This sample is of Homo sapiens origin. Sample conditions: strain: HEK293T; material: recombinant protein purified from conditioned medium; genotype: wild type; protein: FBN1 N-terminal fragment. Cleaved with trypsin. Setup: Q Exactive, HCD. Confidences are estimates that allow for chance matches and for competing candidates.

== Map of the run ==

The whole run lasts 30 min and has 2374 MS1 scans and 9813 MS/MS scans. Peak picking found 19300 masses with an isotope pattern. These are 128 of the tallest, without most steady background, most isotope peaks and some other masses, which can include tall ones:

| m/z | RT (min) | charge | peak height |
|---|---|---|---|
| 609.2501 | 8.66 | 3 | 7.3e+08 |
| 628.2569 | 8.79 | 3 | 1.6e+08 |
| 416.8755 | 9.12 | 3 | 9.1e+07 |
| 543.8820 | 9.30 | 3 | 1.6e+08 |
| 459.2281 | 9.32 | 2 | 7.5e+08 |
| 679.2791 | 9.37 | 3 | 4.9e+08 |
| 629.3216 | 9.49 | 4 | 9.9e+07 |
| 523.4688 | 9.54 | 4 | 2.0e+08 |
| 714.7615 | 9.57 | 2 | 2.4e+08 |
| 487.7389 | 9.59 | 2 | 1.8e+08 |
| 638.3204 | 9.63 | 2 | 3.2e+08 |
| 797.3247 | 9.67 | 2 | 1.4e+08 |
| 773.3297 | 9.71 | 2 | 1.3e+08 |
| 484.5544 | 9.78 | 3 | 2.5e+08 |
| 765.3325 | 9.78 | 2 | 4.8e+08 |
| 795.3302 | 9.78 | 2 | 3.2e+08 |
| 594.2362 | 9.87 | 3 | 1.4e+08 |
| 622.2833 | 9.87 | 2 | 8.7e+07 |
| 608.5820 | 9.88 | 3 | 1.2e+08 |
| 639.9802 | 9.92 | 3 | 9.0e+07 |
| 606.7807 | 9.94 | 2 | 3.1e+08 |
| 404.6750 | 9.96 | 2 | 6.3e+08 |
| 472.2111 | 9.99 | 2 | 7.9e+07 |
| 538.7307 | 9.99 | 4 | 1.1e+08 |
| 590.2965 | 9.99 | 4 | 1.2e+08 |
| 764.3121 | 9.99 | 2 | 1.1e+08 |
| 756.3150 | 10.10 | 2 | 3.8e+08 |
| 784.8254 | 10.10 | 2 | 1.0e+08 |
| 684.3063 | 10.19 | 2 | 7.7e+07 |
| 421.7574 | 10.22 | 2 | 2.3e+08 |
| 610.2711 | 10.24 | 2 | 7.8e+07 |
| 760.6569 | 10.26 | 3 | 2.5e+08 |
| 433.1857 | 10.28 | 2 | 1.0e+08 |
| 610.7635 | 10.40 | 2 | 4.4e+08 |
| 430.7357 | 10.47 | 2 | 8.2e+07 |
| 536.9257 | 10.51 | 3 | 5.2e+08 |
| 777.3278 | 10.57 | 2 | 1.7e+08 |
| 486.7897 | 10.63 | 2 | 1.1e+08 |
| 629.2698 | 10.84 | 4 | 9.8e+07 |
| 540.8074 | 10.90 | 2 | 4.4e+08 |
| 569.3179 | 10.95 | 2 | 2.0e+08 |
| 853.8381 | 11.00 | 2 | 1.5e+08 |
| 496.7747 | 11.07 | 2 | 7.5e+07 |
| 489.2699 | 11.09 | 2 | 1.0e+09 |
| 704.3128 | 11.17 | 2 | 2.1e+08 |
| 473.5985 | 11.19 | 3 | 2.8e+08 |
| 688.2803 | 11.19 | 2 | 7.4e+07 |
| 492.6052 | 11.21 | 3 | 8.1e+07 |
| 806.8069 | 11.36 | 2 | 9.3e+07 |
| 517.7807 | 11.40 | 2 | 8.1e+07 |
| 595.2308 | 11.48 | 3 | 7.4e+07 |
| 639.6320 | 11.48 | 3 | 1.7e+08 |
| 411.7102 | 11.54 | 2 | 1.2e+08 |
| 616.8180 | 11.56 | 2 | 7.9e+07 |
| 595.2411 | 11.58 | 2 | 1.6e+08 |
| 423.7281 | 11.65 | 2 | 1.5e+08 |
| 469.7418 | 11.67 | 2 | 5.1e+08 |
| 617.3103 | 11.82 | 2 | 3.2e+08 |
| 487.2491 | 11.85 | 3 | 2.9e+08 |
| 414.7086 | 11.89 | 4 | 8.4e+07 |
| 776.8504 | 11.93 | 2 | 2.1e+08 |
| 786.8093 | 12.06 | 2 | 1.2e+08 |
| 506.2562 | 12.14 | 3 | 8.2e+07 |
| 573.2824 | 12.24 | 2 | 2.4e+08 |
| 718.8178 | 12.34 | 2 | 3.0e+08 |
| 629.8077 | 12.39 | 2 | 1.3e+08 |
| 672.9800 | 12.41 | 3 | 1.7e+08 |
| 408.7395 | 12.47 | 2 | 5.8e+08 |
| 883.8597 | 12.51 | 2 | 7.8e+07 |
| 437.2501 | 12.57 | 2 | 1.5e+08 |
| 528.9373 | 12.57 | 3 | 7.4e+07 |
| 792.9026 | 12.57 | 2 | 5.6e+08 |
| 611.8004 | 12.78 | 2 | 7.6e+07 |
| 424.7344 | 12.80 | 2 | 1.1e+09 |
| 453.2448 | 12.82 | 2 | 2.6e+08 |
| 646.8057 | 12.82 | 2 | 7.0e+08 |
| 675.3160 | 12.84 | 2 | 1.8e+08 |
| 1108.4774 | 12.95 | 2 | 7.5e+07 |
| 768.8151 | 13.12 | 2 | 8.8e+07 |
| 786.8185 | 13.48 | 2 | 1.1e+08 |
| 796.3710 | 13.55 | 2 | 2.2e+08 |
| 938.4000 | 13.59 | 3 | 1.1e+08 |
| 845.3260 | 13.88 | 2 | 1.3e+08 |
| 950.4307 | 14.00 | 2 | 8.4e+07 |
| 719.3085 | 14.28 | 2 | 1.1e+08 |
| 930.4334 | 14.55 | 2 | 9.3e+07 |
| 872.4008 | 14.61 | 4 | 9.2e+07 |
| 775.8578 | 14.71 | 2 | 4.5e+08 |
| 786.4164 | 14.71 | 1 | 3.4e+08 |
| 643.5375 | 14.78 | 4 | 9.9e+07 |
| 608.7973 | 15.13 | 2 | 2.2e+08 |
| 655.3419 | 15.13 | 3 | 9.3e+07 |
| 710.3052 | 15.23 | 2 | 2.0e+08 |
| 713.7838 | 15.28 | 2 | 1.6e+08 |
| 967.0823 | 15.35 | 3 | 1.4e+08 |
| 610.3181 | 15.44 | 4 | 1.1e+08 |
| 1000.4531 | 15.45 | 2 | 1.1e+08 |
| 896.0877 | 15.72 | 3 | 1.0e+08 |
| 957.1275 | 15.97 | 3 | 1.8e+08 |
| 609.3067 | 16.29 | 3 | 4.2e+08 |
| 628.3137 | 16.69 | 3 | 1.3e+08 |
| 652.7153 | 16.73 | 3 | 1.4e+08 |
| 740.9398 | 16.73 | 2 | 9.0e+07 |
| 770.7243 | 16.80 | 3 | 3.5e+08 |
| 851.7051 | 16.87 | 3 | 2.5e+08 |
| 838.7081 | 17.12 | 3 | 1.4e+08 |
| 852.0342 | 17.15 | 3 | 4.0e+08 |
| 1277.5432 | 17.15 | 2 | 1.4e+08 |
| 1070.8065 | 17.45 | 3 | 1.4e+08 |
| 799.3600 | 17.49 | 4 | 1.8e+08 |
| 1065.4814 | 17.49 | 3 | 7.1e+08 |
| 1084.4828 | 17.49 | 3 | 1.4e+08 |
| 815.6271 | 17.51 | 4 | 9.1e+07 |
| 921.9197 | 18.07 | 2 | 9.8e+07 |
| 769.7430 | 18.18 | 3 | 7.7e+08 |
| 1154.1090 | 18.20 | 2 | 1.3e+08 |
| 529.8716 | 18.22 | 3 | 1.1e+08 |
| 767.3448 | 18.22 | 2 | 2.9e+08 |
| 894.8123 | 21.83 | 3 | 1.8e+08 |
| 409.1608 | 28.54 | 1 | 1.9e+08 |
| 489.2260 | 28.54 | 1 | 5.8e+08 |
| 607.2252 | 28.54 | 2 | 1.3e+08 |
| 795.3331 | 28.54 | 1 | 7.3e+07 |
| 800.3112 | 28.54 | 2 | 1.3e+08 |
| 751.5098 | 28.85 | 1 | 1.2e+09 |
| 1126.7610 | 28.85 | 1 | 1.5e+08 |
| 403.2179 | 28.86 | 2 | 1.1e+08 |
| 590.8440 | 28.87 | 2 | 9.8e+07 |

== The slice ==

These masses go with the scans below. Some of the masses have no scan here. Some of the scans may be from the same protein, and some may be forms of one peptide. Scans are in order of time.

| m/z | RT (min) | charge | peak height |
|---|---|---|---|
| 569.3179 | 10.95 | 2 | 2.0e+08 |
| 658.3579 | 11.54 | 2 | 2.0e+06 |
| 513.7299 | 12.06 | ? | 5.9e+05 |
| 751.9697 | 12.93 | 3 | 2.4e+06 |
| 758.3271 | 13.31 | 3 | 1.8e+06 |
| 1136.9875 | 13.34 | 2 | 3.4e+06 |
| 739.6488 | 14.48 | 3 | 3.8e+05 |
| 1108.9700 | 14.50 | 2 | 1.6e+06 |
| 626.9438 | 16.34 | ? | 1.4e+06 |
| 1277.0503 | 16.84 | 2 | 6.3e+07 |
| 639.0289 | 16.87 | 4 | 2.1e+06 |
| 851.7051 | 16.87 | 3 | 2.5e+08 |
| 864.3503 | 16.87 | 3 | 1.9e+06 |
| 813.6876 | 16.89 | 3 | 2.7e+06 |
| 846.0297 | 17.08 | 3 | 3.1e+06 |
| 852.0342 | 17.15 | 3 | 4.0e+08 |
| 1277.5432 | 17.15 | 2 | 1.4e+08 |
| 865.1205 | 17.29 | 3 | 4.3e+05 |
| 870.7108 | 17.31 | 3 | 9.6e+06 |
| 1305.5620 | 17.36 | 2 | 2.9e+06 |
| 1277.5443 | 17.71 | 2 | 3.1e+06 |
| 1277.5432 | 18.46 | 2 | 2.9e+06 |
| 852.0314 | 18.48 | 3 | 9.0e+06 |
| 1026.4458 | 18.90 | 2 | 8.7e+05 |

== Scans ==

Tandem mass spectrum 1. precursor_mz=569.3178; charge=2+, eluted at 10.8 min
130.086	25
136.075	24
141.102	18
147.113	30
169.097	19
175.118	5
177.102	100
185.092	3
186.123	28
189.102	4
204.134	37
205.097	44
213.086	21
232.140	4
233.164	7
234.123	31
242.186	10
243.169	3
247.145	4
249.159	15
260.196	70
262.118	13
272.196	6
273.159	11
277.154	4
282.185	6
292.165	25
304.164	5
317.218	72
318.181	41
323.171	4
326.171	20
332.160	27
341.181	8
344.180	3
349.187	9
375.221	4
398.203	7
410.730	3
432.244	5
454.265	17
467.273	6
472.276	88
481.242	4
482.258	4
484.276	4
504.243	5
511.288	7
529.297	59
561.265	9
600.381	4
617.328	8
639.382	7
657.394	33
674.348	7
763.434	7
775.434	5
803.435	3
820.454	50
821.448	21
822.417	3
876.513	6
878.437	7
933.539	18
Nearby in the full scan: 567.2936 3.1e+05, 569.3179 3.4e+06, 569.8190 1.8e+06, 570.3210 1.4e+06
Peptide call: GFIYK[Carbamidomethyl]PDLK 0.55; alternatively GFIYKPD[Carbamidomethyl]LK 0.20; alternatively none of these 0.25
Protein: Fibrillin-1 (FBN1, P35555), if the peptide is right
Marked peaks, assuming the first: 130.086 is y1-17; 136.075 is imm. Y; 147.113 is y1; 177.102 is a2; 185.092 is PD-28 internal; 205.097 is b2; 213.086 is PD internal; 242.186 is y2-18; 243.169 is y2-17; 249.159 is IY-28 internal; 260.196 is y2; 277.154 is IY internal; 318.181 is b3; 326.171 is PDL internal; 349.187 is YK[Carbamidomethyl] internal; 375.221 is y3; 398.203 is K[Carbamidomethyl]PD internal; 410.730 is y6^2; 454.265 is y4-18; 467.273 is y7^2; 472.276 is y4; 481.242 is b4; 511.288 is K[Carbamidomethyl]PDL internal; 561.265 is YK[Carbamidomethyl]PD internal; 639.382 is y5-18; 657.394 is y5; 803.435 is y6-17; 820.454 is y6; 878.437 is b7; 933.539 is y7

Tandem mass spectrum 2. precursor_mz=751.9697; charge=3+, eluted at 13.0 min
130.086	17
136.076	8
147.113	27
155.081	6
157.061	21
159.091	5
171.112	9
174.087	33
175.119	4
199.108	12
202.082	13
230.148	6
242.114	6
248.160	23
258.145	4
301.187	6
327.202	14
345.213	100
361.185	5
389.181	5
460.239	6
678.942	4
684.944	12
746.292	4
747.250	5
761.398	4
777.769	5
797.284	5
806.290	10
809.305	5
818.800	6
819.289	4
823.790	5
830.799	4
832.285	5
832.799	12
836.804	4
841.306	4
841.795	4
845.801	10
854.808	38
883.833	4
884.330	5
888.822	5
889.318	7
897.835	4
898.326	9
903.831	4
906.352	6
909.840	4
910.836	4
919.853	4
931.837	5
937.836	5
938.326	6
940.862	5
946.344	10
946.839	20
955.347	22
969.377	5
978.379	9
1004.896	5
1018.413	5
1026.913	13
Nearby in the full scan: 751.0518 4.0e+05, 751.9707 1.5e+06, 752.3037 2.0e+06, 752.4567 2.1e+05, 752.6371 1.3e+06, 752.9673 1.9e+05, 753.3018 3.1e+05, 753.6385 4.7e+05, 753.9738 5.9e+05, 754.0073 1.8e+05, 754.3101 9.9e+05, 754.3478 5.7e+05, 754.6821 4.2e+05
Peptide call: NSPGSFIC[Carbamidomethyl]EC[Carbamidomethyl]SSESTLDPTK plus a calcium ion in place of two protons (+37.947 Da), site not determined 0.40; alternatively none of these 0.60
Protein: Fibrillin-1 (FBN1, P35555), if the peptide is right
Marked peaks: 130.086 is y1-17; 147.113 is y1; 155.081 is PG internal; 171.112 is PT-28 internal; 174.087 is a2; 199.108 is PT internal; 202.082 is b2; 230.148 is y2-18; 242.114 is SPG internal; 248.160 is y2; 327.202 is y3-18; 345.213 is y3; 389.181 is PGSF internal; 460.239 is y4; 684.944 is y18^3; 746.292 is precursor-17^3; 761.398 is y7; 906.352 is y15^2; 940.862 is y16-18^2; 969.377 is y17-18^2; 978.379 is y17^2; 1026.913 is y18^2

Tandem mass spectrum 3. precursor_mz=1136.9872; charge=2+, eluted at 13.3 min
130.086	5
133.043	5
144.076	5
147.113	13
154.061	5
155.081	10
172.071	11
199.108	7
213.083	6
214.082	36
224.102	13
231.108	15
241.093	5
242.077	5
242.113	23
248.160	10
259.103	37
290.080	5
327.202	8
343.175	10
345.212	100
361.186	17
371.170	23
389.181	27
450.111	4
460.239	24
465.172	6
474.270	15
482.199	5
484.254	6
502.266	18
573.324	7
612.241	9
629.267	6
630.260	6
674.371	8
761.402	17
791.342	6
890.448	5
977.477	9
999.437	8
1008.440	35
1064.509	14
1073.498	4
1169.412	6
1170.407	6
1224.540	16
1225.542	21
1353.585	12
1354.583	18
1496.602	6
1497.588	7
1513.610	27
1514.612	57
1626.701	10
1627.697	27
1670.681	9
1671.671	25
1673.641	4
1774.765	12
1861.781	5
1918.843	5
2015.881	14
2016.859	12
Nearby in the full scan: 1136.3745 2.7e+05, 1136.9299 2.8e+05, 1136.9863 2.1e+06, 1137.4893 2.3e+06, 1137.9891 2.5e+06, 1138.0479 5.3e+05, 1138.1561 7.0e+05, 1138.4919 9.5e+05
Peptide call: [Carbamidomethyl]-NSPGSFIC[Carbamidomethyl]EC[Carbamidomethyl]SSESTLDPTK 0.85; alternatively none of these 0.15
Protein: Fibrillin-1 (FBN1, P35555)
Marked peaks: 130.086 is y1-17; 133.043 is imm. C(cam); 144.076 is a1; 147.113 is y1; 155.081 is PG internal; 172.071 is b1; 199.108 is PT internal; 224.102 is SPG-18 internal; 231.108 is a2; 241.093 is b2-18; 242.077 is b2-17; 242.113 is SPG internal; 248.160 is y2; 259.103 is b2; 290.080 is C[Carbamidomethyl]E internal; 327.202 is y3-18; 345.212 is y3; 389.181 is PGSF internal; 450.111 is C[Carbamidomethyl]EC[Carbamidomethyl] internal; 460.239 is y4; 482.199 is b5-18; 502.266 is PGSFI internal; 573.324 is y5; 629.267 is b6-18; 674.371 is y6; 761.402 is y7; 890.448 is y8; 977.477 is y9; 1064.509 is y10; 1224.540 is y11; 1225.542 is y11 M+1; 1353.585 is y12; 1354.583 is y12 M+1; 1513.610 is y13; 1626.701 is y14

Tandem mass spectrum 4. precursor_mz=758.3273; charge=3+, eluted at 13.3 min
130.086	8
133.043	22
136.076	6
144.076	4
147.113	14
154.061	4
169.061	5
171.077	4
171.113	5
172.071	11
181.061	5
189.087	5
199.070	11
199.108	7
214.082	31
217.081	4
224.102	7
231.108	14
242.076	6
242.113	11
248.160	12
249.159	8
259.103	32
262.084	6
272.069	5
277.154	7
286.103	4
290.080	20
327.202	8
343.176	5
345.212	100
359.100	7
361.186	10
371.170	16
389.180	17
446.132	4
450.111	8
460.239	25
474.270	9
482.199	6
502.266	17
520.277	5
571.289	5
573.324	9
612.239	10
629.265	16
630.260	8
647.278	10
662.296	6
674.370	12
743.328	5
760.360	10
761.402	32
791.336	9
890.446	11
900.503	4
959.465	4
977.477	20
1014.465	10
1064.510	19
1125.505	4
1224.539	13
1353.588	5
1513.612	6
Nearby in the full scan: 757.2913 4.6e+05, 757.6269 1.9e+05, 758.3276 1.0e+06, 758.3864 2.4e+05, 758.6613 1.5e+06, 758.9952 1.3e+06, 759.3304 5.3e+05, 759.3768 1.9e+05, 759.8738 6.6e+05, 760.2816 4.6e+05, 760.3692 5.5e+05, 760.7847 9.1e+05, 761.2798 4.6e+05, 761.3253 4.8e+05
Same neutral mass as scan 3, at another charge and at about the same time. The peaks in common include scan 3's y6, y7, y8, y9, y10, y11, y12 and y13.
Peptide call: [Carbamidomethyl]-NSPGSFIC[Carbamidomethyl]EC[Carbamidomethyl]SSESTLDPTK 0.85; alternatively none of these 0.15
Protein: Fibrillin-1 (FBN1, P35555)
Marked peaks: 130.086 is y1-17; 133.043 is imm. C(cam); 144.076 is a1; 147.113 is y1; 171.077 is ST-18 internal; 171.113 is PT-28 internal; 172.071 is b1; 189.087 is ST internal; 199.070 is SE-18 internal; 199.108 is PT internal; 217.081 is SE internal; 224.102 is SPG-18 internal; 231.108 is a2; 242.076 is b2-17; 242.113 is SPG internal; 248.160 is y2; 259.103 is b2; 262.084 is C[Carbamidomethyl]E-28 internal; 272.069 is C[Carbamidomethyl]E-18 internal; 290.080 is C[Carbamidomethyl]E internal; 327.202 is y3-18; 345.212 is y3; 389.180 is PGSF internal; 450.111 is C[Carbamidomethyl]EC[Carbamidomethyl] internal; 460.239 is y4; 482.199 is b5-18; 502.266 is PGSFI internal; 573.324 is y5; 629.265 is b6-18; 647.278 is b6; 662.296 is PGSFIC[Carbamidomethyl] internal; 674.370 is y6; 743.328 is b7-17; 760.360 is b7; 761.402 is y7; 890.446 is y8; 959.465 is y9-18; 977.477 is y9; 1064.510 is y10; 1224.539 is y11; 1353.588 is y12; 1513.612 is y13

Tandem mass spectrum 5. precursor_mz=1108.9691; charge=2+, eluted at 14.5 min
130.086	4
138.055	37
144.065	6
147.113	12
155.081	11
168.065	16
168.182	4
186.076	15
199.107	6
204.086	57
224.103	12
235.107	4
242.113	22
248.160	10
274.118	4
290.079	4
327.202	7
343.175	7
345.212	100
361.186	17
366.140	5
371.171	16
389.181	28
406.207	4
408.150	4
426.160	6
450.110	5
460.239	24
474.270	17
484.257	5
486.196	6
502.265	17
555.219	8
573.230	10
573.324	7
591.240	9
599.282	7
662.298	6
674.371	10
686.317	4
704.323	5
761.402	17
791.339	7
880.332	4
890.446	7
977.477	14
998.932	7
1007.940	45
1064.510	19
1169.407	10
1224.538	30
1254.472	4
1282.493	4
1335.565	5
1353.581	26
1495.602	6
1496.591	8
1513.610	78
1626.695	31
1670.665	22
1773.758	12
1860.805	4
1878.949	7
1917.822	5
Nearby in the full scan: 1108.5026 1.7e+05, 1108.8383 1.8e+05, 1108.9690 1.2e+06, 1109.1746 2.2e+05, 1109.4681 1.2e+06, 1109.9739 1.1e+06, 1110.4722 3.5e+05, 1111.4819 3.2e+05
Against scan 3, the neutral mass is about 56.04 Da lighter. The peaks in common include that scan's y7, y8, y9, y10, y11, y12, y13 and y14.
Peptide call: N[Deamidated]SPGSFIC[Carbamidomethyl]EC[Carbamidomethyl]SSESTLDPTK 0.98
Protein: Fibrillin-1 (FBN1, P35555)
Marked peaks: 130.086 is y1-17; 147.113 is y1; 155.081 is PG internal; 199.107 is PT internal; 224.103 is SPG-18 internal; 235.107 is SF internal; 242.113 is SPG internal; 248.160 is y2; 290.079 is C[Carbamidomethyl]E internal; 327.202 is y3-18; 345.212 is y3; 389.181 is PGSF internal; 426.160 is b5-18; 450.110 is C[Carbamidomethyl]EC[Carbamidomethyl] internal; 460.239 is y4; 502.265 is PGSFI internal; 573.230 is b6-18; 573.324 is y5; 591.240 is b6; 662.298 is PGSFIC[Carbamidomethyl] internal; 674.371 is y6; 686.317 is b7-18; 704.323 is b7; 761.402 is y7; 890.446 is y8; 977.477 is y9; 998.932 is y18-18^2; 1007.940 is y18^2; 1064.510 is y10; 1224.538 is y11; 1335.565 is y12-18; 1353.581 is y12; 1495.602 is y13-18; 1496.591 is y13-17; 1513.610 is y13; 1626.695 is y14; 1773.758 is y15; 1860.805 is y16; 1917.822 is y17

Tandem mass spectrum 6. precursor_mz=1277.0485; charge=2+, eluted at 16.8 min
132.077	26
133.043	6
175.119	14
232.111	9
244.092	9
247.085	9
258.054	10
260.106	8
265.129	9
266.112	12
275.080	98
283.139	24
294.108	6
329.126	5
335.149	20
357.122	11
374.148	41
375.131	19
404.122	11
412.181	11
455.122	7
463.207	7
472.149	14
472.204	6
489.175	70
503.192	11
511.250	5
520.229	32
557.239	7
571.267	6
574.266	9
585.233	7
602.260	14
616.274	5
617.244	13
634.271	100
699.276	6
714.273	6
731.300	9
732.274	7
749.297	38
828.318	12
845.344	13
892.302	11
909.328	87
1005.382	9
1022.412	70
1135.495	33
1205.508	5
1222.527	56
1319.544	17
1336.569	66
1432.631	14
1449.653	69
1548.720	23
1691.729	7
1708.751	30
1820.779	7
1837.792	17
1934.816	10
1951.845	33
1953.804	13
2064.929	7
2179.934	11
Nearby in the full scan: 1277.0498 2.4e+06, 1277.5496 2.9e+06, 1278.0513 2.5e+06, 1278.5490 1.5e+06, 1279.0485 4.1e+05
Peptide call: NC[Carbamidomethyl]VDINEC[Carbamidomethyl]VLNSLLC[Carbamidomethyl]DNGQC[Carbamidomethyl]R 0.99
Protein: Fibrillin-1 (FBN1, P35555)
Marked peaks: 133.043 is imm. C(cam); 175.119 is y1; 232.111 is C[Carbamidomethyl]V-28 internal; 244.092 is NE internal; 247.085 is a2; 258.054 is b2-17; 260.106 is C[Carbamidomethyl]V internal; 275.080 is b2; 335.149 is y2; 357.122 is b3-17; 374.148 is b3; 375.131 is C[Carbamidomethyl]VD internal; 404.122 is NEC[Carbamidomethyl] internal; 463.207 is y3; 472.149 is b4-17; 472.204 is DINE internal; 489.175 is b4; 503.192 is NEC[Carbamidomethyl]V internal; 520.229 is y4; 574.266 is a5; 585.233 is b5-17; 602.260 is b5; 617.244 is y5-17; 634.271 is y5; 699.276 is b6-17; 732.274 is y6-17; 749.297 is y6; 828.318 is b7-17; 845.344 is b7; 892.302 is y7-17; 909.328 is y7; 1005.382 is b8; 1022.412 is y8; 1135.495 is y9; 1205.508 is y10-17; 1222.527 is y10; 1319.544 is y11-17; 1336.569 is y11; 1432.631 is y12-17; 1449.653 is y12; 1548.720 is y13; 1691.729 is y14-17; 1708.751 is y14; 1820.779 is y15-17; 1837.792 is y15; 1934.816 is y16-17; 1951.845 is y16; 2064.929 is y17; 2179.934 is y18

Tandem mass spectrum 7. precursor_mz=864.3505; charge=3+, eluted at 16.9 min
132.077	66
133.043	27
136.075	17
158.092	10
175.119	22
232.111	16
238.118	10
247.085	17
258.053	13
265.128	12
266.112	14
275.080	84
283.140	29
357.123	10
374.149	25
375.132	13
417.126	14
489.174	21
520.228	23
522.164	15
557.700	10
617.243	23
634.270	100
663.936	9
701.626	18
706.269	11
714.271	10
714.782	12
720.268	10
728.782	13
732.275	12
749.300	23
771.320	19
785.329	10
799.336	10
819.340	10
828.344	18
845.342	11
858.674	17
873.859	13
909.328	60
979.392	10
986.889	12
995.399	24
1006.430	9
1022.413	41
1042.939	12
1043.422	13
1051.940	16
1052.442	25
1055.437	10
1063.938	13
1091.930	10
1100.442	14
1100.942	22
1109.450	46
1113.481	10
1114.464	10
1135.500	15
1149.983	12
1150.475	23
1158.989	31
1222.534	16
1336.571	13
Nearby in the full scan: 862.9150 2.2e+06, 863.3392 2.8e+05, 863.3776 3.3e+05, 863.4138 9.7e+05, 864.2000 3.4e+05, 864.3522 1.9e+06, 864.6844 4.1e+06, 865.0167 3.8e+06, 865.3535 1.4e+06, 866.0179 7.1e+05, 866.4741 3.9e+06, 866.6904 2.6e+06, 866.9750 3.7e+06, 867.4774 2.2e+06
Peptide call: no confident match

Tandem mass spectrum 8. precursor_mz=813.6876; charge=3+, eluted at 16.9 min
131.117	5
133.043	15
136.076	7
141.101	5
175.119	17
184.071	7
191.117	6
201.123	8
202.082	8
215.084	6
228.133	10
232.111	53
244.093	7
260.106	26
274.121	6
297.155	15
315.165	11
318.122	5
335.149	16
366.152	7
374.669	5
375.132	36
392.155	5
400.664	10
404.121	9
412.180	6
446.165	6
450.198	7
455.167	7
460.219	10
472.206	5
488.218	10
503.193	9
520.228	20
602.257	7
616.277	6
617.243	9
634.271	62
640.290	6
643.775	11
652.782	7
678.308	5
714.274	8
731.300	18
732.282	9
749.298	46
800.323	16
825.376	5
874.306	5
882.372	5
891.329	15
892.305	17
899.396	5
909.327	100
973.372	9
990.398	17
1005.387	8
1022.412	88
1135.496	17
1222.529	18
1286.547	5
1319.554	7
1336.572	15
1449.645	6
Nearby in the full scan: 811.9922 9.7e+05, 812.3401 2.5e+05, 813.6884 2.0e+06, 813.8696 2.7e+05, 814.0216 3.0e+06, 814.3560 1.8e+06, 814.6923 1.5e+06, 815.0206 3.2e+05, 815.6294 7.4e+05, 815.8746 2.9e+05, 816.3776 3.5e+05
Relative to scan 6, this peptide measures about 114.04 Da lighter. Shared peaks include scan 6's y5, y6, y7, y8, y9, y10, y11 and y12. Shifted by that mass: that scan's b3 to 260.106 (b2 here), b4 to 375.132 (b3 here), b5 to 488.218 (b4 here), b7 to 731.300 (b6 here), b8 to 891.329 (b7 here).
Peptide call: C[Carbamidomethyl]VDINEC[Carbamidomethyl]VLNSLLC[Carbamidomethyl]DNGQC[Carbamidomethyl]R 0.99
Protein: Fibrillin-1 (FBN1, P35555)
Marked peaks: 133.043 is a1; 175.119 is y1; 184.071 is NS-18 internal; 201.123 is SL internal; 202.082 is NS internal; 228.133 is IN internal; 244.093 is NE internal; 260.106 is b2; 274.121 is LC[Carbamidomethyl] internal; 297.155 is LNS-18 internal; 315.165 is LNS internal; 318.122 is y2-17; 335.149 is y2; 375.132 is b3; 404.121 is NEC[Carbamidomethyl] internal; 446.165 is y7-18^2; 455.167 is y7^2; 460.219 is a4; 472.206 is DINE internal; 488.218 is b4; 503.193 is NEC[Carbamidomethyl]V internal; 520.228 is y4; 602.257 is b5; 617.243 is y5-17; 634.271 is y5; 714.274 is b6-17; 731.300 is b6; 749.298 is y6; 874.306 is b7-17; 891.329 is b7; 892.305 is y7-17; 909.327 is y7; 973.372 is b8-17; 990.398 is b8; 1005.387 is y8-17; 1022.412 is y8; 1135.496 is y9; 1222.529 is y10; 1286.547 is b11-18; 1319.554 is y11-17; 1336.572 is y11; 1449.645 is y12

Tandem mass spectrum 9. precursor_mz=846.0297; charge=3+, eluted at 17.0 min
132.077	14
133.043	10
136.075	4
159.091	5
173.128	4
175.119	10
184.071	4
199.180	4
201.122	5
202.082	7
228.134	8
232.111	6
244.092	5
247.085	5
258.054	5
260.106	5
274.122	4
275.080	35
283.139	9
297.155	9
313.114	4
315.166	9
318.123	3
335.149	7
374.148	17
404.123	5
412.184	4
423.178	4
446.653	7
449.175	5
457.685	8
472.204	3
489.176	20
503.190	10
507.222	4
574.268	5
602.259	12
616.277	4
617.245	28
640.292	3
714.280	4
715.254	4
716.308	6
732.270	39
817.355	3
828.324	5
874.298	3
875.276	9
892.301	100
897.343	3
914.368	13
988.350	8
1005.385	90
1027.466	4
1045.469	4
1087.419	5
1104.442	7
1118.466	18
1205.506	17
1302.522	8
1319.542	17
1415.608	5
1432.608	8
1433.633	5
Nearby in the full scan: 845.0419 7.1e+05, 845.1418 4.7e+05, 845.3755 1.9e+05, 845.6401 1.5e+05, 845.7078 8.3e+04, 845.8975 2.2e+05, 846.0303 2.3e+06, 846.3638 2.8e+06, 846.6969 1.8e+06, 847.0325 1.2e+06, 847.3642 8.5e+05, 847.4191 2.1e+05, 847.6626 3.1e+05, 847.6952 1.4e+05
Peptide call: NC[Carbamidomethyl]VDINEC[Carbamidomethyl]VLNSLLC[Carbamidomethyl]DN[Ammonia-loss]GQC[Carbamidomethyl]R 0.45; alternatively NC[Carbamidomethyl]VDINEC[Carbamidomethyl]VLNSLLC[Carbamidomethyl]DNGQ[Ammonia-loss]C[Carbamidomethyl]R 0.25; alternatively none of these 0.30
Protein: Fibrillin-1 (FBN1, P35555), if the peptide is right
Marked peaks, assuming the first: 133.043 is imm. C(cam); 173.128 is SL-28 internal; 175.119 is y1; 184.071 is NS-18 internal; 201.122 is SL internal; 202.082 is NS internal; 228.134 is IN internal; 232.111 is C[Carbamidomethyl]V-28 internal; 244.092 is NE internal; 247.085 is a2; 258.054 is b2-17; 260.106 is C[Carbamidomethyl]V internal; 274.122 is LC[Carbamidomethyl] internal; 275.080 is b2; 297.155 is LNS-18 internal; 315.166 is LNS internal; 318.123 is y2-17; 335.149 is y2; 374.148 is b3; 404.123 is NEC[Carbamidomethyl] internal; 446.653 is y7^2; 472.204 is DINE internal; 489.176 is b4; 503.190 is NEC[Carbamidomethyl]V internal; 574.268 is a5; 602.259 is b5; 617.245 is y5; 716.308 is b6; 732.270 is y6; 828.324 is b7-17; 874.298 is y7-18; 875.276 is y7-17; 892.301 is y7; 988.350 is b8-17; 1005.385 is b8; 1087.419 is b9-17; 1104.442 is b9; 1118.466 is y9; 1205.506 is y10; 1302.522 is y11-17; 1319.542 is y11; 1415.608 is y12-17

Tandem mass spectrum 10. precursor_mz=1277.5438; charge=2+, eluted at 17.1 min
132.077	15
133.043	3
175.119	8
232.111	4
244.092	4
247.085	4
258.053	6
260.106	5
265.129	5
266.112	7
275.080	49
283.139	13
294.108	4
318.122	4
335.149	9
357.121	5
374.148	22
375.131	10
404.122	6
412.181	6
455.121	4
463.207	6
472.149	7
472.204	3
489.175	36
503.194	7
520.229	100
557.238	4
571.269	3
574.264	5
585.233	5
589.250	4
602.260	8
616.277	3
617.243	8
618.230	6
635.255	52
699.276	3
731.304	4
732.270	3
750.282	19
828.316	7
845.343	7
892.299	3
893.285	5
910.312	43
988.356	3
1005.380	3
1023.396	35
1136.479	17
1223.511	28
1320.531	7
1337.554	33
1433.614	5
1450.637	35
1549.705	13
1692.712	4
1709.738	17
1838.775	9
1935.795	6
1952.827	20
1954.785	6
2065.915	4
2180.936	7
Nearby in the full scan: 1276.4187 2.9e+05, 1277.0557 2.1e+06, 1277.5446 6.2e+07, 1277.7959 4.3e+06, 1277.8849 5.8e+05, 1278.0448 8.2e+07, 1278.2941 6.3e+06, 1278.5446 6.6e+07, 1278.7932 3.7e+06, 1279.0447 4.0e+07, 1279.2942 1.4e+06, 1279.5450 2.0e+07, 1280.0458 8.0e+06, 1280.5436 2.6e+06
Against scan 6, this peptide measures about 0.99 Da heavier. Recurring here: that scan's b4, b5, b7, b8, y1, y2, y3 and y4. Shifted by that mass: that scan's y5 to 635.255, y6 to 750.282, y7 to 910.312, y8 to 1023.396, y9 to 1136.479.
Peptide call: NC[Carbamidomethyl]VDINEC[Carbamidomethyl]VLNSLLC[Carbamidomethyl]DN[Deamidated]GQC[Carbamidomethyl]R 0.99
Protein: Fibrillin-1 (FBN1, P35555)
Marked peaks: 133.043 is imm. C(cam); 175.119 is y1; 232.111 is C[Carbamidomethyl]V-28 internal; 244.092 is NE internal; 247.085 is a2; 258.053 is b2-17; 260.106 is C[Carbamidomethyl]V internal; 275.080 is b2; 318.122 is y2-17; 335.149 is y2; 357.121 is b3-17; 374.148 is b3; 375.131 is C[Carbamidomethyl]VD internal; 404.122 is NEC[Carbamidomethyl] internal; 463.207 is y3; 472.149 is b4-17; 472.204 is DINE internal; 489.175 is b4; 503.194 is NEC[Carbamidomethyl]V internal; 520.229 is y4; 574.264 is a5; 585.233 is b5-17; 602.260 is b5; 618.230 is y5-17; 635.255 is y5; 699.276 is b6-17; 732.270 is y6-18; 750.282 is y6; 828.316 is b7-17; 845.343 is b7; 892.299 is y7-18; 893.285 is y7-17; 910.312 is y7; 988.356 is b8-17; 1005.380 is b8; 1023.396 is y8; 1136.479 is y9; 1223.511 is y10; 1320.531 is y11-17; 1337.554 is y11; 1433.614 is y12-17; 1450.637 is y12; 1549.705 is y13; 1692.712 is y14-17; 1709.738 is y14; 1838.775 is y15; 1935.795 is y16-17; 1952.827 is y16; 2065.915 is y17; 2180.936 is y18

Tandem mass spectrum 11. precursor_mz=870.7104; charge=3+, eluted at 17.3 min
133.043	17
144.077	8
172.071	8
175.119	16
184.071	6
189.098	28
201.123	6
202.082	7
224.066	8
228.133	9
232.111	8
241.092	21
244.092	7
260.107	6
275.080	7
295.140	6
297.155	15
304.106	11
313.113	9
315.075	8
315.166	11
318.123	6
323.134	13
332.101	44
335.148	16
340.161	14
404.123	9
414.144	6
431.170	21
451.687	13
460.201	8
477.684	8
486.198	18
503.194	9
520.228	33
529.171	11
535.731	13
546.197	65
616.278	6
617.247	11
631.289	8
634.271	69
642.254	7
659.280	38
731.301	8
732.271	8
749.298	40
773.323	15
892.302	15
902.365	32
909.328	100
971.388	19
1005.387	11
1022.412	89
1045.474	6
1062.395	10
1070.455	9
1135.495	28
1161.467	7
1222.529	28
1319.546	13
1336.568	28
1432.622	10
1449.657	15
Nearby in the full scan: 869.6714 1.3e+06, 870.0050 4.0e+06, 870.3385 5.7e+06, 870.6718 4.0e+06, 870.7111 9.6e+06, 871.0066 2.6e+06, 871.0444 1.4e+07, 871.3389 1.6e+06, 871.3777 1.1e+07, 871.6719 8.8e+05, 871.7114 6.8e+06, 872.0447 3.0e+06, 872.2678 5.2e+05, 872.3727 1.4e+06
Relative to scan 6, the neutral mass is about 57.03 Da heavier. Shared peaks include scan 6's y5, y6, y7, y8, y9, y10, y11 and y12. Moved by the same mass: that scan's b2 to 332.101, b3 to 431.170, b4 to 546.197, b5 to 659.280, b7 to 902.365.
Peptide call: [Carbamidomethyl]-NC[Carbamidomethyl]VDINEC[Carbamidomethyl]VLNSLLC[Carbamidomethyl]DNGQC[Carbamidomethyl]R 0.90
Protein: Fibrillin-1 (FBN1, P35555)
Marked peaks: 133.043 is imm. C(cam); 144.077 is a1; 172.071 is b1; 175.119 is y1; 184.071 is NS-18 internal; 201.123 is SL internal; 202.082 is NS internal; 228.133 is IN internal; 232.111 is C[Carbamidomethyl]V-28 internal; 244.092 is NE internal; 260.107 is C[Carbamidomethyl]V internal; 297.155 is LNS-18 internal; 304.106 is a2; 315.075 is b2-17; 315.166 is LNS internal; 318.123 is y2-17; 332.101 is b2; 335.148 is y2; 404.123 is NEC[Carbamidomethyl] internal; 414.144 is b3-17; 431.170 is b3; 503.194 is NEC[Carbamidomethyl]V internal; 520.228 is y4; 529.171 is b4-17; 546.197 is b4; 617.247 is y5-17; 631.289 is a5; 634.271 is y5; 642.254 is b5-17; 659.280 is b5; 732.271 is y6-17; 749.298 is y6; 773.323 is b6; 892.302 is y7-17; 902.365 is b7; 909.328 is y7; 1005.387 is y8-17; 1022.412 is y8; 1062.395 is b8; 1135.495 is y9; 1161.467 is b9; 1222.529 is y10; 1319.546 is y11-17; 1336.568 is y11; 1432.622 is y12-17; 1449.657 is y12

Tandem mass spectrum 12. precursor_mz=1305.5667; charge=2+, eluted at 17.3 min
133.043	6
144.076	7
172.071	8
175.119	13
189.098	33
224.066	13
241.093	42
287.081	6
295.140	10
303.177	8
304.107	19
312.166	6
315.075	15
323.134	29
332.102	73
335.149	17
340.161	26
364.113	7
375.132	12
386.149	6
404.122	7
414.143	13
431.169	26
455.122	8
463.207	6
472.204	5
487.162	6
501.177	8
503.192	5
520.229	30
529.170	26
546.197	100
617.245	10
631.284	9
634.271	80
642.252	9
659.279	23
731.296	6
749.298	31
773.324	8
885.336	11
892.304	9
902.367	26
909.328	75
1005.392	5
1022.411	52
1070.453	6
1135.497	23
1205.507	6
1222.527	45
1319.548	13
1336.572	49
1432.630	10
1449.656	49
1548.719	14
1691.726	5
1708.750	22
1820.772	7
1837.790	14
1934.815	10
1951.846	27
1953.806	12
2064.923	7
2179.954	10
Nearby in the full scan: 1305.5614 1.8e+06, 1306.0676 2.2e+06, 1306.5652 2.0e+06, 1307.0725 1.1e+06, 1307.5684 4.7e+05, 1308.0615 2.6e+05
Same neutral mass as scan 11, in a different charge state and at about the same time. The peaks in common include that scan's y5, y6, y7, y8, y9, y10, y11 and y12.
Peptide call: [Carbamidomethyl]-NC[Carbamidomethyl]VDINEC[Carbamidomethyl]VLNSLLC[Carbamidomethyl]DNGQC[Carbamidomethyl]R 0.75; alternatively none of these 0.25
Protein: Fibrillin-1 (FBN1, P35555), if the peptide is right
Marked peaks: 133.043 is imm. C(cam); 144.076 is a1; 172.071 is b1; 175.119 is y1; 304.107 is a2; 315.075 is b2-17; 332.102 is b2; 335.149 is y2; 375.132 is C[Carbamidomethyl]VD internal; 404.122 is NEC[Carbamidomethyl] internal; 414.143 is b3-17; 431.169 is b3; 463.207 is y3; 472.204 is DINE internal; 503.192 is NEC[Carbamidomethyl]V internal; 520.229 is y4; 529.170 is b4-17; 546.197 is b4; 617.245 is y5-17; 631.284 is a5; 634.271 is y5; 642.252 is b5-17; 659.279 is b5; 749.298 is y6; 773.324 is b6; 885.336 is b7-17; 892.304 is y7-17; 902.367 is b7; 909.328 is y7; 1005.392 is y8-17; 1022.411 is y8; 1135.497 is y9; 1205.507 is y10-17; 1222.527 is y10; 1319.548 is y11-17; 1336.572 is y11; 1432.630 is y12-17; 1449.656 is y12; 1548.719 is y13; 1691.726 is y14-17; 1708.750 is y14; 1820.772 is y15-17; 1837.790 is y15; 1934.815 is y16-17; 1951.846 is y16; 2064.923 is y17; 2179.954 is y18

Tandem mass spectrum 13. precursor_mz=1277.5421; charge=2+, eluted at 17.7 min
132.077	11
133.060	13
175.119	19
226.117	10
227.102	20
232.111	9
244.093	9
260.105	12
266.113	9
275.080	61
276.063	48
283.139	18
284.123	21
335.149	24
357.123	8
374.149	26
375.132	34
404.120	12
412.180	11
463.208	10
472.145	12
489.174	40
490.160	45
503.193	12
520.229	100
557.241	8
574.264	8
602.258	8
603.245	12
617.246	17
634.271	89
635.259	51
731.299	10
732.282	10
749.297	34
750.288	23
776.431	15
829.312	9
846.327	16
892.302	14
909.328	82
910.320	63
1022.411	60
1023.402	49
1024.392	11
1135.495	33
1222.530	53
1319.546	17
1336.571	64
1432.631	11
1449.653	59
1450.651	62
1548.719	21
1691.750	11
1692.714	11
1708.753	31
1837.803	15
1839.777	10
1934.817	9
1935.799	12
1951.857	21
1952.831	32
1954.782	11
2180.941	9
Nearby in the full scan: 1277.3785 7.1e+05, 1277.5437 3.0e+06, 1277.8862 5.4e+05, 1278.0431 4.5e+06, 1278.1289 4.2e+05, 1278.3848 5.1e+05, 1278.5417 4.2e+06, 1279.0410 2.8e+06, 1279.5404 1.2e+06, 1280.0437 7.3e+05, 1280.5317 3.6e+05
Same precursor as scan 10. A modification may sit on another residue here, which would move the fragments between the two sites. Recurring here: scan 10's b4, b5, y1, y2, y3, y4, y16 and y18.
Peptide call: NC[Carbamidomethyl]VDIN[Deamidated]EC[Carbamidomethyl]VLNSLLC[Carbamidomethyl]DNGQC[Carbamidomethyl]R 0.70; alternatively N[Deamidated]C[Carbamidomethyl]VDINEC[Carbamidomethyl]VLNSLLC[Carbamidomethyl]DNGQC[Carbamidomethyl]R 0.25
Protein: Fibrillin-1 (FBN1, P35555)
Marked peaks, assuming the first: 175.119 is y1; 232.111 is C[Carbamidomethyl]V-28 internal; 260.105 is C[Carbamidomethyl]V internal; 275.080 is b2; 276.063 is C[Carbamidomethyl]D internal; 335.149 is y2; 357.123 is b3-17; 374.149 is b3; 375.132 is C[Carbamidomethyl]VD internal; 463.208 is y3; 472.145 is b4-17; 489.174 is b4; 503.193 is LC[Carbamidomethyl]DN internal; 520.229 is y4; 574.264 is a5; 602.258 is b5; 617.246 is y5-17; 634.271 is y5; 749.297 is y6; 846.327 is b7; 892.302 is y7-17; 909.328 is y7; 1022.411 is y8; 1135.495 is y9; 1222.530 is y10; 1319.546 is y11-17; 1336.571 is y11; 1432.631 is y12-17; 1449.653 is y12; 1450.651 is y12 M+1; 1548.719 is y13; 1708.753 is y14; 1837.803 is y15; 1934.817 is y16-18; 1935.799 is y16-17; 1952.831 is y16; 2180.941 is y18

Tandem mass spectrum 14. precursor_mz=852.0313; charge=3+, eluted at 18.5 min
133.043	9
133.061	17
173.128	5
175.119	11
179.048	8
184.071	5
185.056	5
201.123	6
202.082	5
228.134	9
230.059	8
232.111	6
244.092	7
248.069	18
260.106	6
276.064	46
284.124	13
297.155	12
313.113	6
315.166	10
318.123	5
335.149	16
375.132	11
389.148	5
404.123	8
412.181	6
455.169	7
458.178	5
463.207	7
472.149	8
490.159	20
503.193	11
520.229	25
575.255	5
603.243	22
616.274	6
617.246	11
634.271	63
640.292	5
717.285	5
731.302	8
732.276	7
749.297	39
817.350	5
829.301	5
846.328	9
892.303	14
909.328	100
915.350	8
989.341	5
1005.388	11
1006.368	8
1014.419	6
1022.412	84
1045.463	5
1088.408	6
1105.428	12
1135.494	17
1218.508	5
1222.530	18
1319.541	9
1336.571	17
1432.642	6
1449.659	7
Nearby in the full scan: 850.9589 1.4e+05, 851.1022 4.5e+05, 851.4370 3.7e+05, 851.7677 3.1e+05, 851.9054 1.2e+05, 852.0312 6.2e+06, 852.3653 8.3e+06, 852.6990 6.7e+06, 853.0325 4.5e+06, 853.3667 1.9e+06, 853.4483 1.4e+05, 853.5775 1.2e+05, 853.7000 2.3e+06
The same neutral mass as scan 10, at another charge. A modification may sit on another residue here, which would move the fragments between the two sites. Shared peaks include scan 10's y1, y2, y3 and y4.
Peptide call: N[Deamidated]C[Carbamidomethyl]VDINEC[Carbamidomethyl]VLNSLLC[Carbamidomethyl]DNGQC[Carbamidomethyl]R 0.99
Protein: Fibrillin-1 (FBN1, P35555)
Marked peaks: 133.043 is imm. C(cam); 173.128 is SL-28 internal; 175.119 is y1; 184.071 is NS-18 internal; 201.123 is SL internal; 202.082 is NS internal; 228.134 is IN internal; 232.111 is C[Carbamidomethyl]V-28 internal; 244.092 is NE internal; 248.069 is a2; 260.106 is C[Carbamidomethyl]V internal; 276.064 is b2; 297.155 is LNS-18 internal; 315.166 is LNS internal; 318.123 is y2-17; 335.149 is y2; 375.132 is b3; 389.148 is EC[Carbamidomethyl]V internal; 404.123 is NEC[Carbamidomethyl] internal; 455.169 is y7^2; 463.207 is y3; 472.149 is b4-18; 490.159 is b4; 503.193 is y8-17^2; 520.229 is y4; 603.243 is b5; 617.246 is y5-17; 634.271 is y5; 717.285 is b6; 732.276 is y6-17; 749.297 is y6; 829.301 is b7-17; 846.328 is b7; 892.303 is y7-17; 909.328 is y7; 1005.388 is y8-17; 1022.412 is y8; 1088.408 is b9-17; 1105.428 is b9; 1135.494 is y9; 1218.508 is b10; 1222.530 is y10; 1319.541 is y11-17; 1336.571 is y11; 1449.659 is y12

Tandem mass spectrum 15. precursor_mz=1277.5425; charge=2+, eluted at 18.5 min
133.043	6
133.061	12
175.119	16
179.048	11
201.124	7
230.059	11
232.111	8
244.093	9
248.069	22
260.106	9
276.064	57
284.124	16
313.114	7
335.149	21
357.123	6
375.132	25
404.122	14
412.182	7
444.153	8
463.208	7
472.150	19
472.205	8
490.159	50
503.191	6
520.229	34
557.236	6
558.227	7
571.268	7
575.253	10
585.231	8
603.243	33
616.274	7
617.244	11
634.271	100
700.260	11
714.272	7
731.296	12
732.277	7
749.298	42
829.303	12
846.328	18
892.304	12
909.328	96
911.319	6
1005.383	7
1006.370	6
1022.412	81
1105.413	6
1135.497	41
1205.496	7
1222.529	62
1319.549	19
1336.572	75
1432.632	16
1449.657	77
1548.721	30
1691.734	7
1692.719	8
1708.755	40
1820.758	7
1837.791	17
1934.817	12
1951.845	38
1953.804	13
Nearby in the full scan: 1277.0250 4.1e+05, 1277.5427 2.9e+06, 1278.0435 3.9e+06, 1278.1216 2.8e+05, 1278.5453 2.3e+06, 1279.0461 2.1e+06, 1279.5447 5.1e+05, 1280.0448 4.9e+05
Same neutral mass as scan 14, at another charge and at about the same time. Shared peaks include scan 14's y5, y6, y7, y8, y9, y10, y11 and y12.
Peptide call: N[Deamidated]C[Carbamidomethyl]VDINEC[Carbamidomethyl]VLNSLLC[Carbamidomethyl]DNGQC[Carbamidomethyl]R 0.99
Protein: Fibrillin-1 (FBN1, P35555)
Marked peaks: 133.043 is imm. C(cam); 175.119 is y1; 201.124 is SL internal; 232.111 is C[Carbamidomethyl]V-28 internal; 244.093 is NE internal; 248.069 is a2; 260.106 is C[Carbamidomethyl]V internal; 276.064 is b2; 335.149 is y2; 357.123 is b3-18; 375.132 is b3; 404.122 is NEC[Carbamidomethyl] internal; 463.208 is y3; 472.150 is b4-18; 472.205 is DINE internal; 490.159 is b4; 503.191 is NEC[Carbamidomethyl]V internal; 520.229 is y4; 585.231 is b5-18; 603.243 is b5; 617.244 is y5-17; 634.271 is y5; 700.260 is b6-17; 732.277 is y6-17; 749.298 is y6; 829.303 is b7-17; 846.328 is b7; 892.304 is y7-17; 909.328 is y7; 1005.383 is y8-17; 1022.412 is y8; 1135.497 is y9; 1205.496 is y10-17; 1222.529 is y10; 1319.549 is y11-17; 1336.572 is y11; 1432.632 is y12-17; 1449.657 is y12; 1548.721 is y13; 1691.734 is y14-17; 1708.755 is y14; 1820.758 is y15-17; 1837.791 is y15; 1934.817 is y16-17; 1951.845 is y16

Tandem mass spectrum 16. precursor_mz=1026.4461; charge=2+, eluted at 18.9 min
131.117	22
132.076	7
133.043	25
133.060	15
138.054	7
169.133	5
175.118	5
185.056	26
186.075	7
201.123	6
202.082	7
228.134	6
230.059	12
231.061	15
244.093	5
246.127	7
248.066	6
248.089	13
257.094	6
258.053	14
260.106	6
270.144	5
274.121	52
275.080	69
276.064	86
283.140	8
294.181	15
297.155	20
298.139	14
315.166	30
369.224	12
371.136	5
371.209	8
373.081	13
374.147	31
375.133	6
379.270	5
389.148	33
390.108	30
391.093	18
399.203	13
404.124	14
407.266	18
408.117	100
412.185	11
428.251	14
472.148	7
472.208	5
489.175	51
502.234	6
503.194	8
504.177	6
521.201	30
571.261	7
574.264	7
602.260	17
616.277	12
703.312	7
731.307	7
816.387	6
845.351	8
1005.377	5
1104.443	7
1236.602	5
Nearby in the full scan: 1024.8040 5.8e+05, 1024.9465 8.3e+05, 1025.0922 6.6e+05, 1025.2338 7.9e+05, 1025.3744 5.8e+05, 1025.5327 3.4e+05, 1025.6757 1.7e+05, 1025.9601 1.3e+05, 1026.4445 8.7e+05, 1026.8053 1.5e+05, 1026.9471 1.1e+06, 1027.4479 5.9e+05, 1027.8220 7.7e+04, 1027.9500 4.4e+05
Against scan 6, this peptide measures about 501.20 Da lighter. Shared peaks include scan 6's b2, b3, b4, b5, b7 and b8. Shifted by that mass: that scan's y6 to 248.089 (y2 here), y7 to 408.117 (y3 here), y8 to 521.201 (y4 here).
Peptide call: NC[Carbamidomethyl]VDINEC[Carbamidomethyl]VLNSLLC[Carbamidomethyl]DN 0.99
Protein: Fibrillin-1 (FBN1, P35555)
Marked peaks: 133.043 is imm. C(cam); 133.060 is y1; 201.123 is SL internal; 202.082 is NS internal; 228.134 is IN internal; 231.061 is y2-17; 244.093 is NE internal; 246.127 is LC[Carbamidomethyl]-28 internal; 248.089 is y2; 258.053 is b2-17; 260.106 is C[Carbamidomethyl]V internal; 274.121 is LC[Carbamidomethyl] internal; 275.080 is b2; 276.064 is C[Carbamidomethyl]D internal; 297.155 is LNS-18 internal; 315.166 is LNS internal; 371.136 is EC[Carbamidomethyl]V-18 internal; 374.147 is b3; 375.133 is C[Carbamidomethyl]VD internal; 389.148 is EC[Carbamidomethyl]V internal; 390.108 is y3-18; 391.093 is y3-17; 404.124 is NEC[Carbamidomethyl] internal; 408.117 is y3; 428.251 is LNSL internal; 472.148 is b4-17; 489.175 is b4; 502.234 is EC[Carbamidomethyl]VL internal; 503.194 is y4-18; 504.177 is y4-17; 521.201 is y4; 574.264 is a5; 602.260 is b5; 616.277 is y5-18; 703.312 is y6-18; 845.351 is b7; 1005.377 is b8; 1104.443 is b9

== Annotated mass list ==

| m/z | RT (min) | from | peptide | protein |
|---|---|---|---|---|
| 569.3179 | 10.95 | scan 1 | GFIYK[Carbamidomethyl]PDLK (uncertain) | FBN1, if the peptide is right |
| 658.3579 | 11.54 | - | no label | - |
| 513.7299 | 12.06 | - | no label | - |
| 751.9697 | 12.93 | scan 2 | NSPGSFIC[Carbamidomethyl]EC[Carbamidomethyl]SSESTLDPTK plus a calcium ion in place of two protons (+37.947 Da), site not determined (only a guess) | FBN1, if the peptide is right |
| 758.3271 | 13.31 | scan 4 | [Carbamidomethyl]-NSPGSFIC[Carbamidomethyl]EC[Carbamidomethyl]SSESTLDPTK | FBN1 |
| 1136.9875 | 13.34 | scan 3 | [Carbamidomethyl]-NSPGSFIC[Carbamidomethyl]EC[Carbamidomethyl]SSESTLDPTK | FBN1 |
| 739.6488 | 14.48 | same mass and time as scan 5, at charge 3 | N[Deamidated]SPGSFIC[Carbamidomethyl]EC[Carbamidomethyl]SSESTLDPTK | FBN1 |
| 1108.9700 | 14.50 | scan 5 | N[Deamidated]SPGSFIC[Carbamidomethyl]EC[Carbamidomethyl]SSESTLDPTK | FBN1 |
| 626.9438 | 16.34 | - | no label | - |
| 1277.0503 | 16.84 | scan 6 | NC[Carbamidomethyl]VDINEC[Carbamidomethyl]VLNSLLC[Carbamidomethyl]DNGQC[Carbamidomethyl]R | FBN1 |
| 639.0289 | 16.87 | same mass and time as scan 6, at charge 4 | NC[Carbamidomethyl]VDINEC[Carbamidomethyl]VLNSLLC[Carbamidomethyl]DNGQC[Carbamidomethyl]R | FBN1 |
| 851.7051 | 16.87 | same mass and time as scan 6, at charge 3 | NC[Carbamidomethyl]VDINEC[Carbamidomethyl]VLNSLLC[Carbamidomethyl]DNGQC[Carbamidomethyl]R | FBN1 |
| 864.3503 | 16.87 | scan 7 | no label | - |
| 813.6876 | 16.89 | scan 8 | C[Carbamidomethyl]VDINEC[Carbamidomethyl]VLNSLLC[Carbamidomethyl]DNGQC[Carbamidomethyl]R | FBN1 |
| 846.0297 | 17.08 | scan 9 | NC[Carbamidomethyl]VDINEC[Carbamidomethyl]VLNSLLC[Carbamidomethyl]DN[Ammonia-loss]GQC[Carbamidomethyl]R (only a guess) | FBN1, if the peptide is right |
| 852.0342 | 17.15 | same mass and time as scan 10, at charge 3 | NC[Carbamidomethyl]VDINEC[Carbamidomethyl]VLNSLLC[Carbamidomethyl]DN[Deamidated]GQC[Carbamidomethyl]R | FBN1 |
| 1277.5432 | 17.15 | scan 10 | NC[Carbamidomethyl]VDINEC[Carbamidomethyl]VLNSLLC[Carbamidomethyl]DN[Deamidated]GQC[Carbamidomethyl]R | FBN1 |
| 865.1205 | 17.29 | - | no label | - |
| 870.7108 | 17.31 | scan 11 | [Carbamidomethyl]-NC[Carbamidomethyl]VDINEC[Carbamidomethyl]VLNSLLC[Carbamidomethyl]DNGQC[Carbamidomethyl]R | FBN1 |
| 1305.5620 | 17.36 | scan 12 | [Carbamidomethyl]-NC[Carbamidomethyl]VDINEC[Carbamidomethyl]VLNSLLC[Carbamidomethyl]DNGQC[Carbamidomethyl]R (uncertain) | FBN1, if the peptide is right |
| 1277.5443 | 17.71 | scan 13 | NC[Carbamidomethyl]VDIN[Deamidated]EC[Carbamidomethyl]VLNSLLC[Carbamidomethyl]DNGQC[Carbamidomethyl]R (site uncertain) | FBN1 |
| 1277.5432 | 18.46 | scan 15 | N[Deamidated]C[Carbamidomethyl]VDINEC[Carbamidomethyl]VLNSLLC[Carbamidomethyl]DNGQC[Carbamidomethyl]R | FBN1 |
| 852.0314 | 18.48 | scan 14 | N[Deamidated]C[Carbamidomethyl]VDINEC[Carbamidomethyl]VLNSLLC[Carbamidomethyl]DNGQC[Carbamidomethyl]R | FBN1 |
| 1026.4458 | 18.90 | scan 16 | NC[Carbamidomethyl]VDINEC[Carbamidomethyl]VLNSLLC[Carbamidomethyl]DN | FBN1 |

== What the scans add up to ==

- Scans 3, 4, 5, 6, 8, 10, 11, 13, 14, 15 and 16: 4 peptides of Fibrillin-1 (FBN1, P35555). These scans cover residues 762-782 and 823-842 of its 2871 residues. Scans 1, 2, 9 and 12 may belong here too.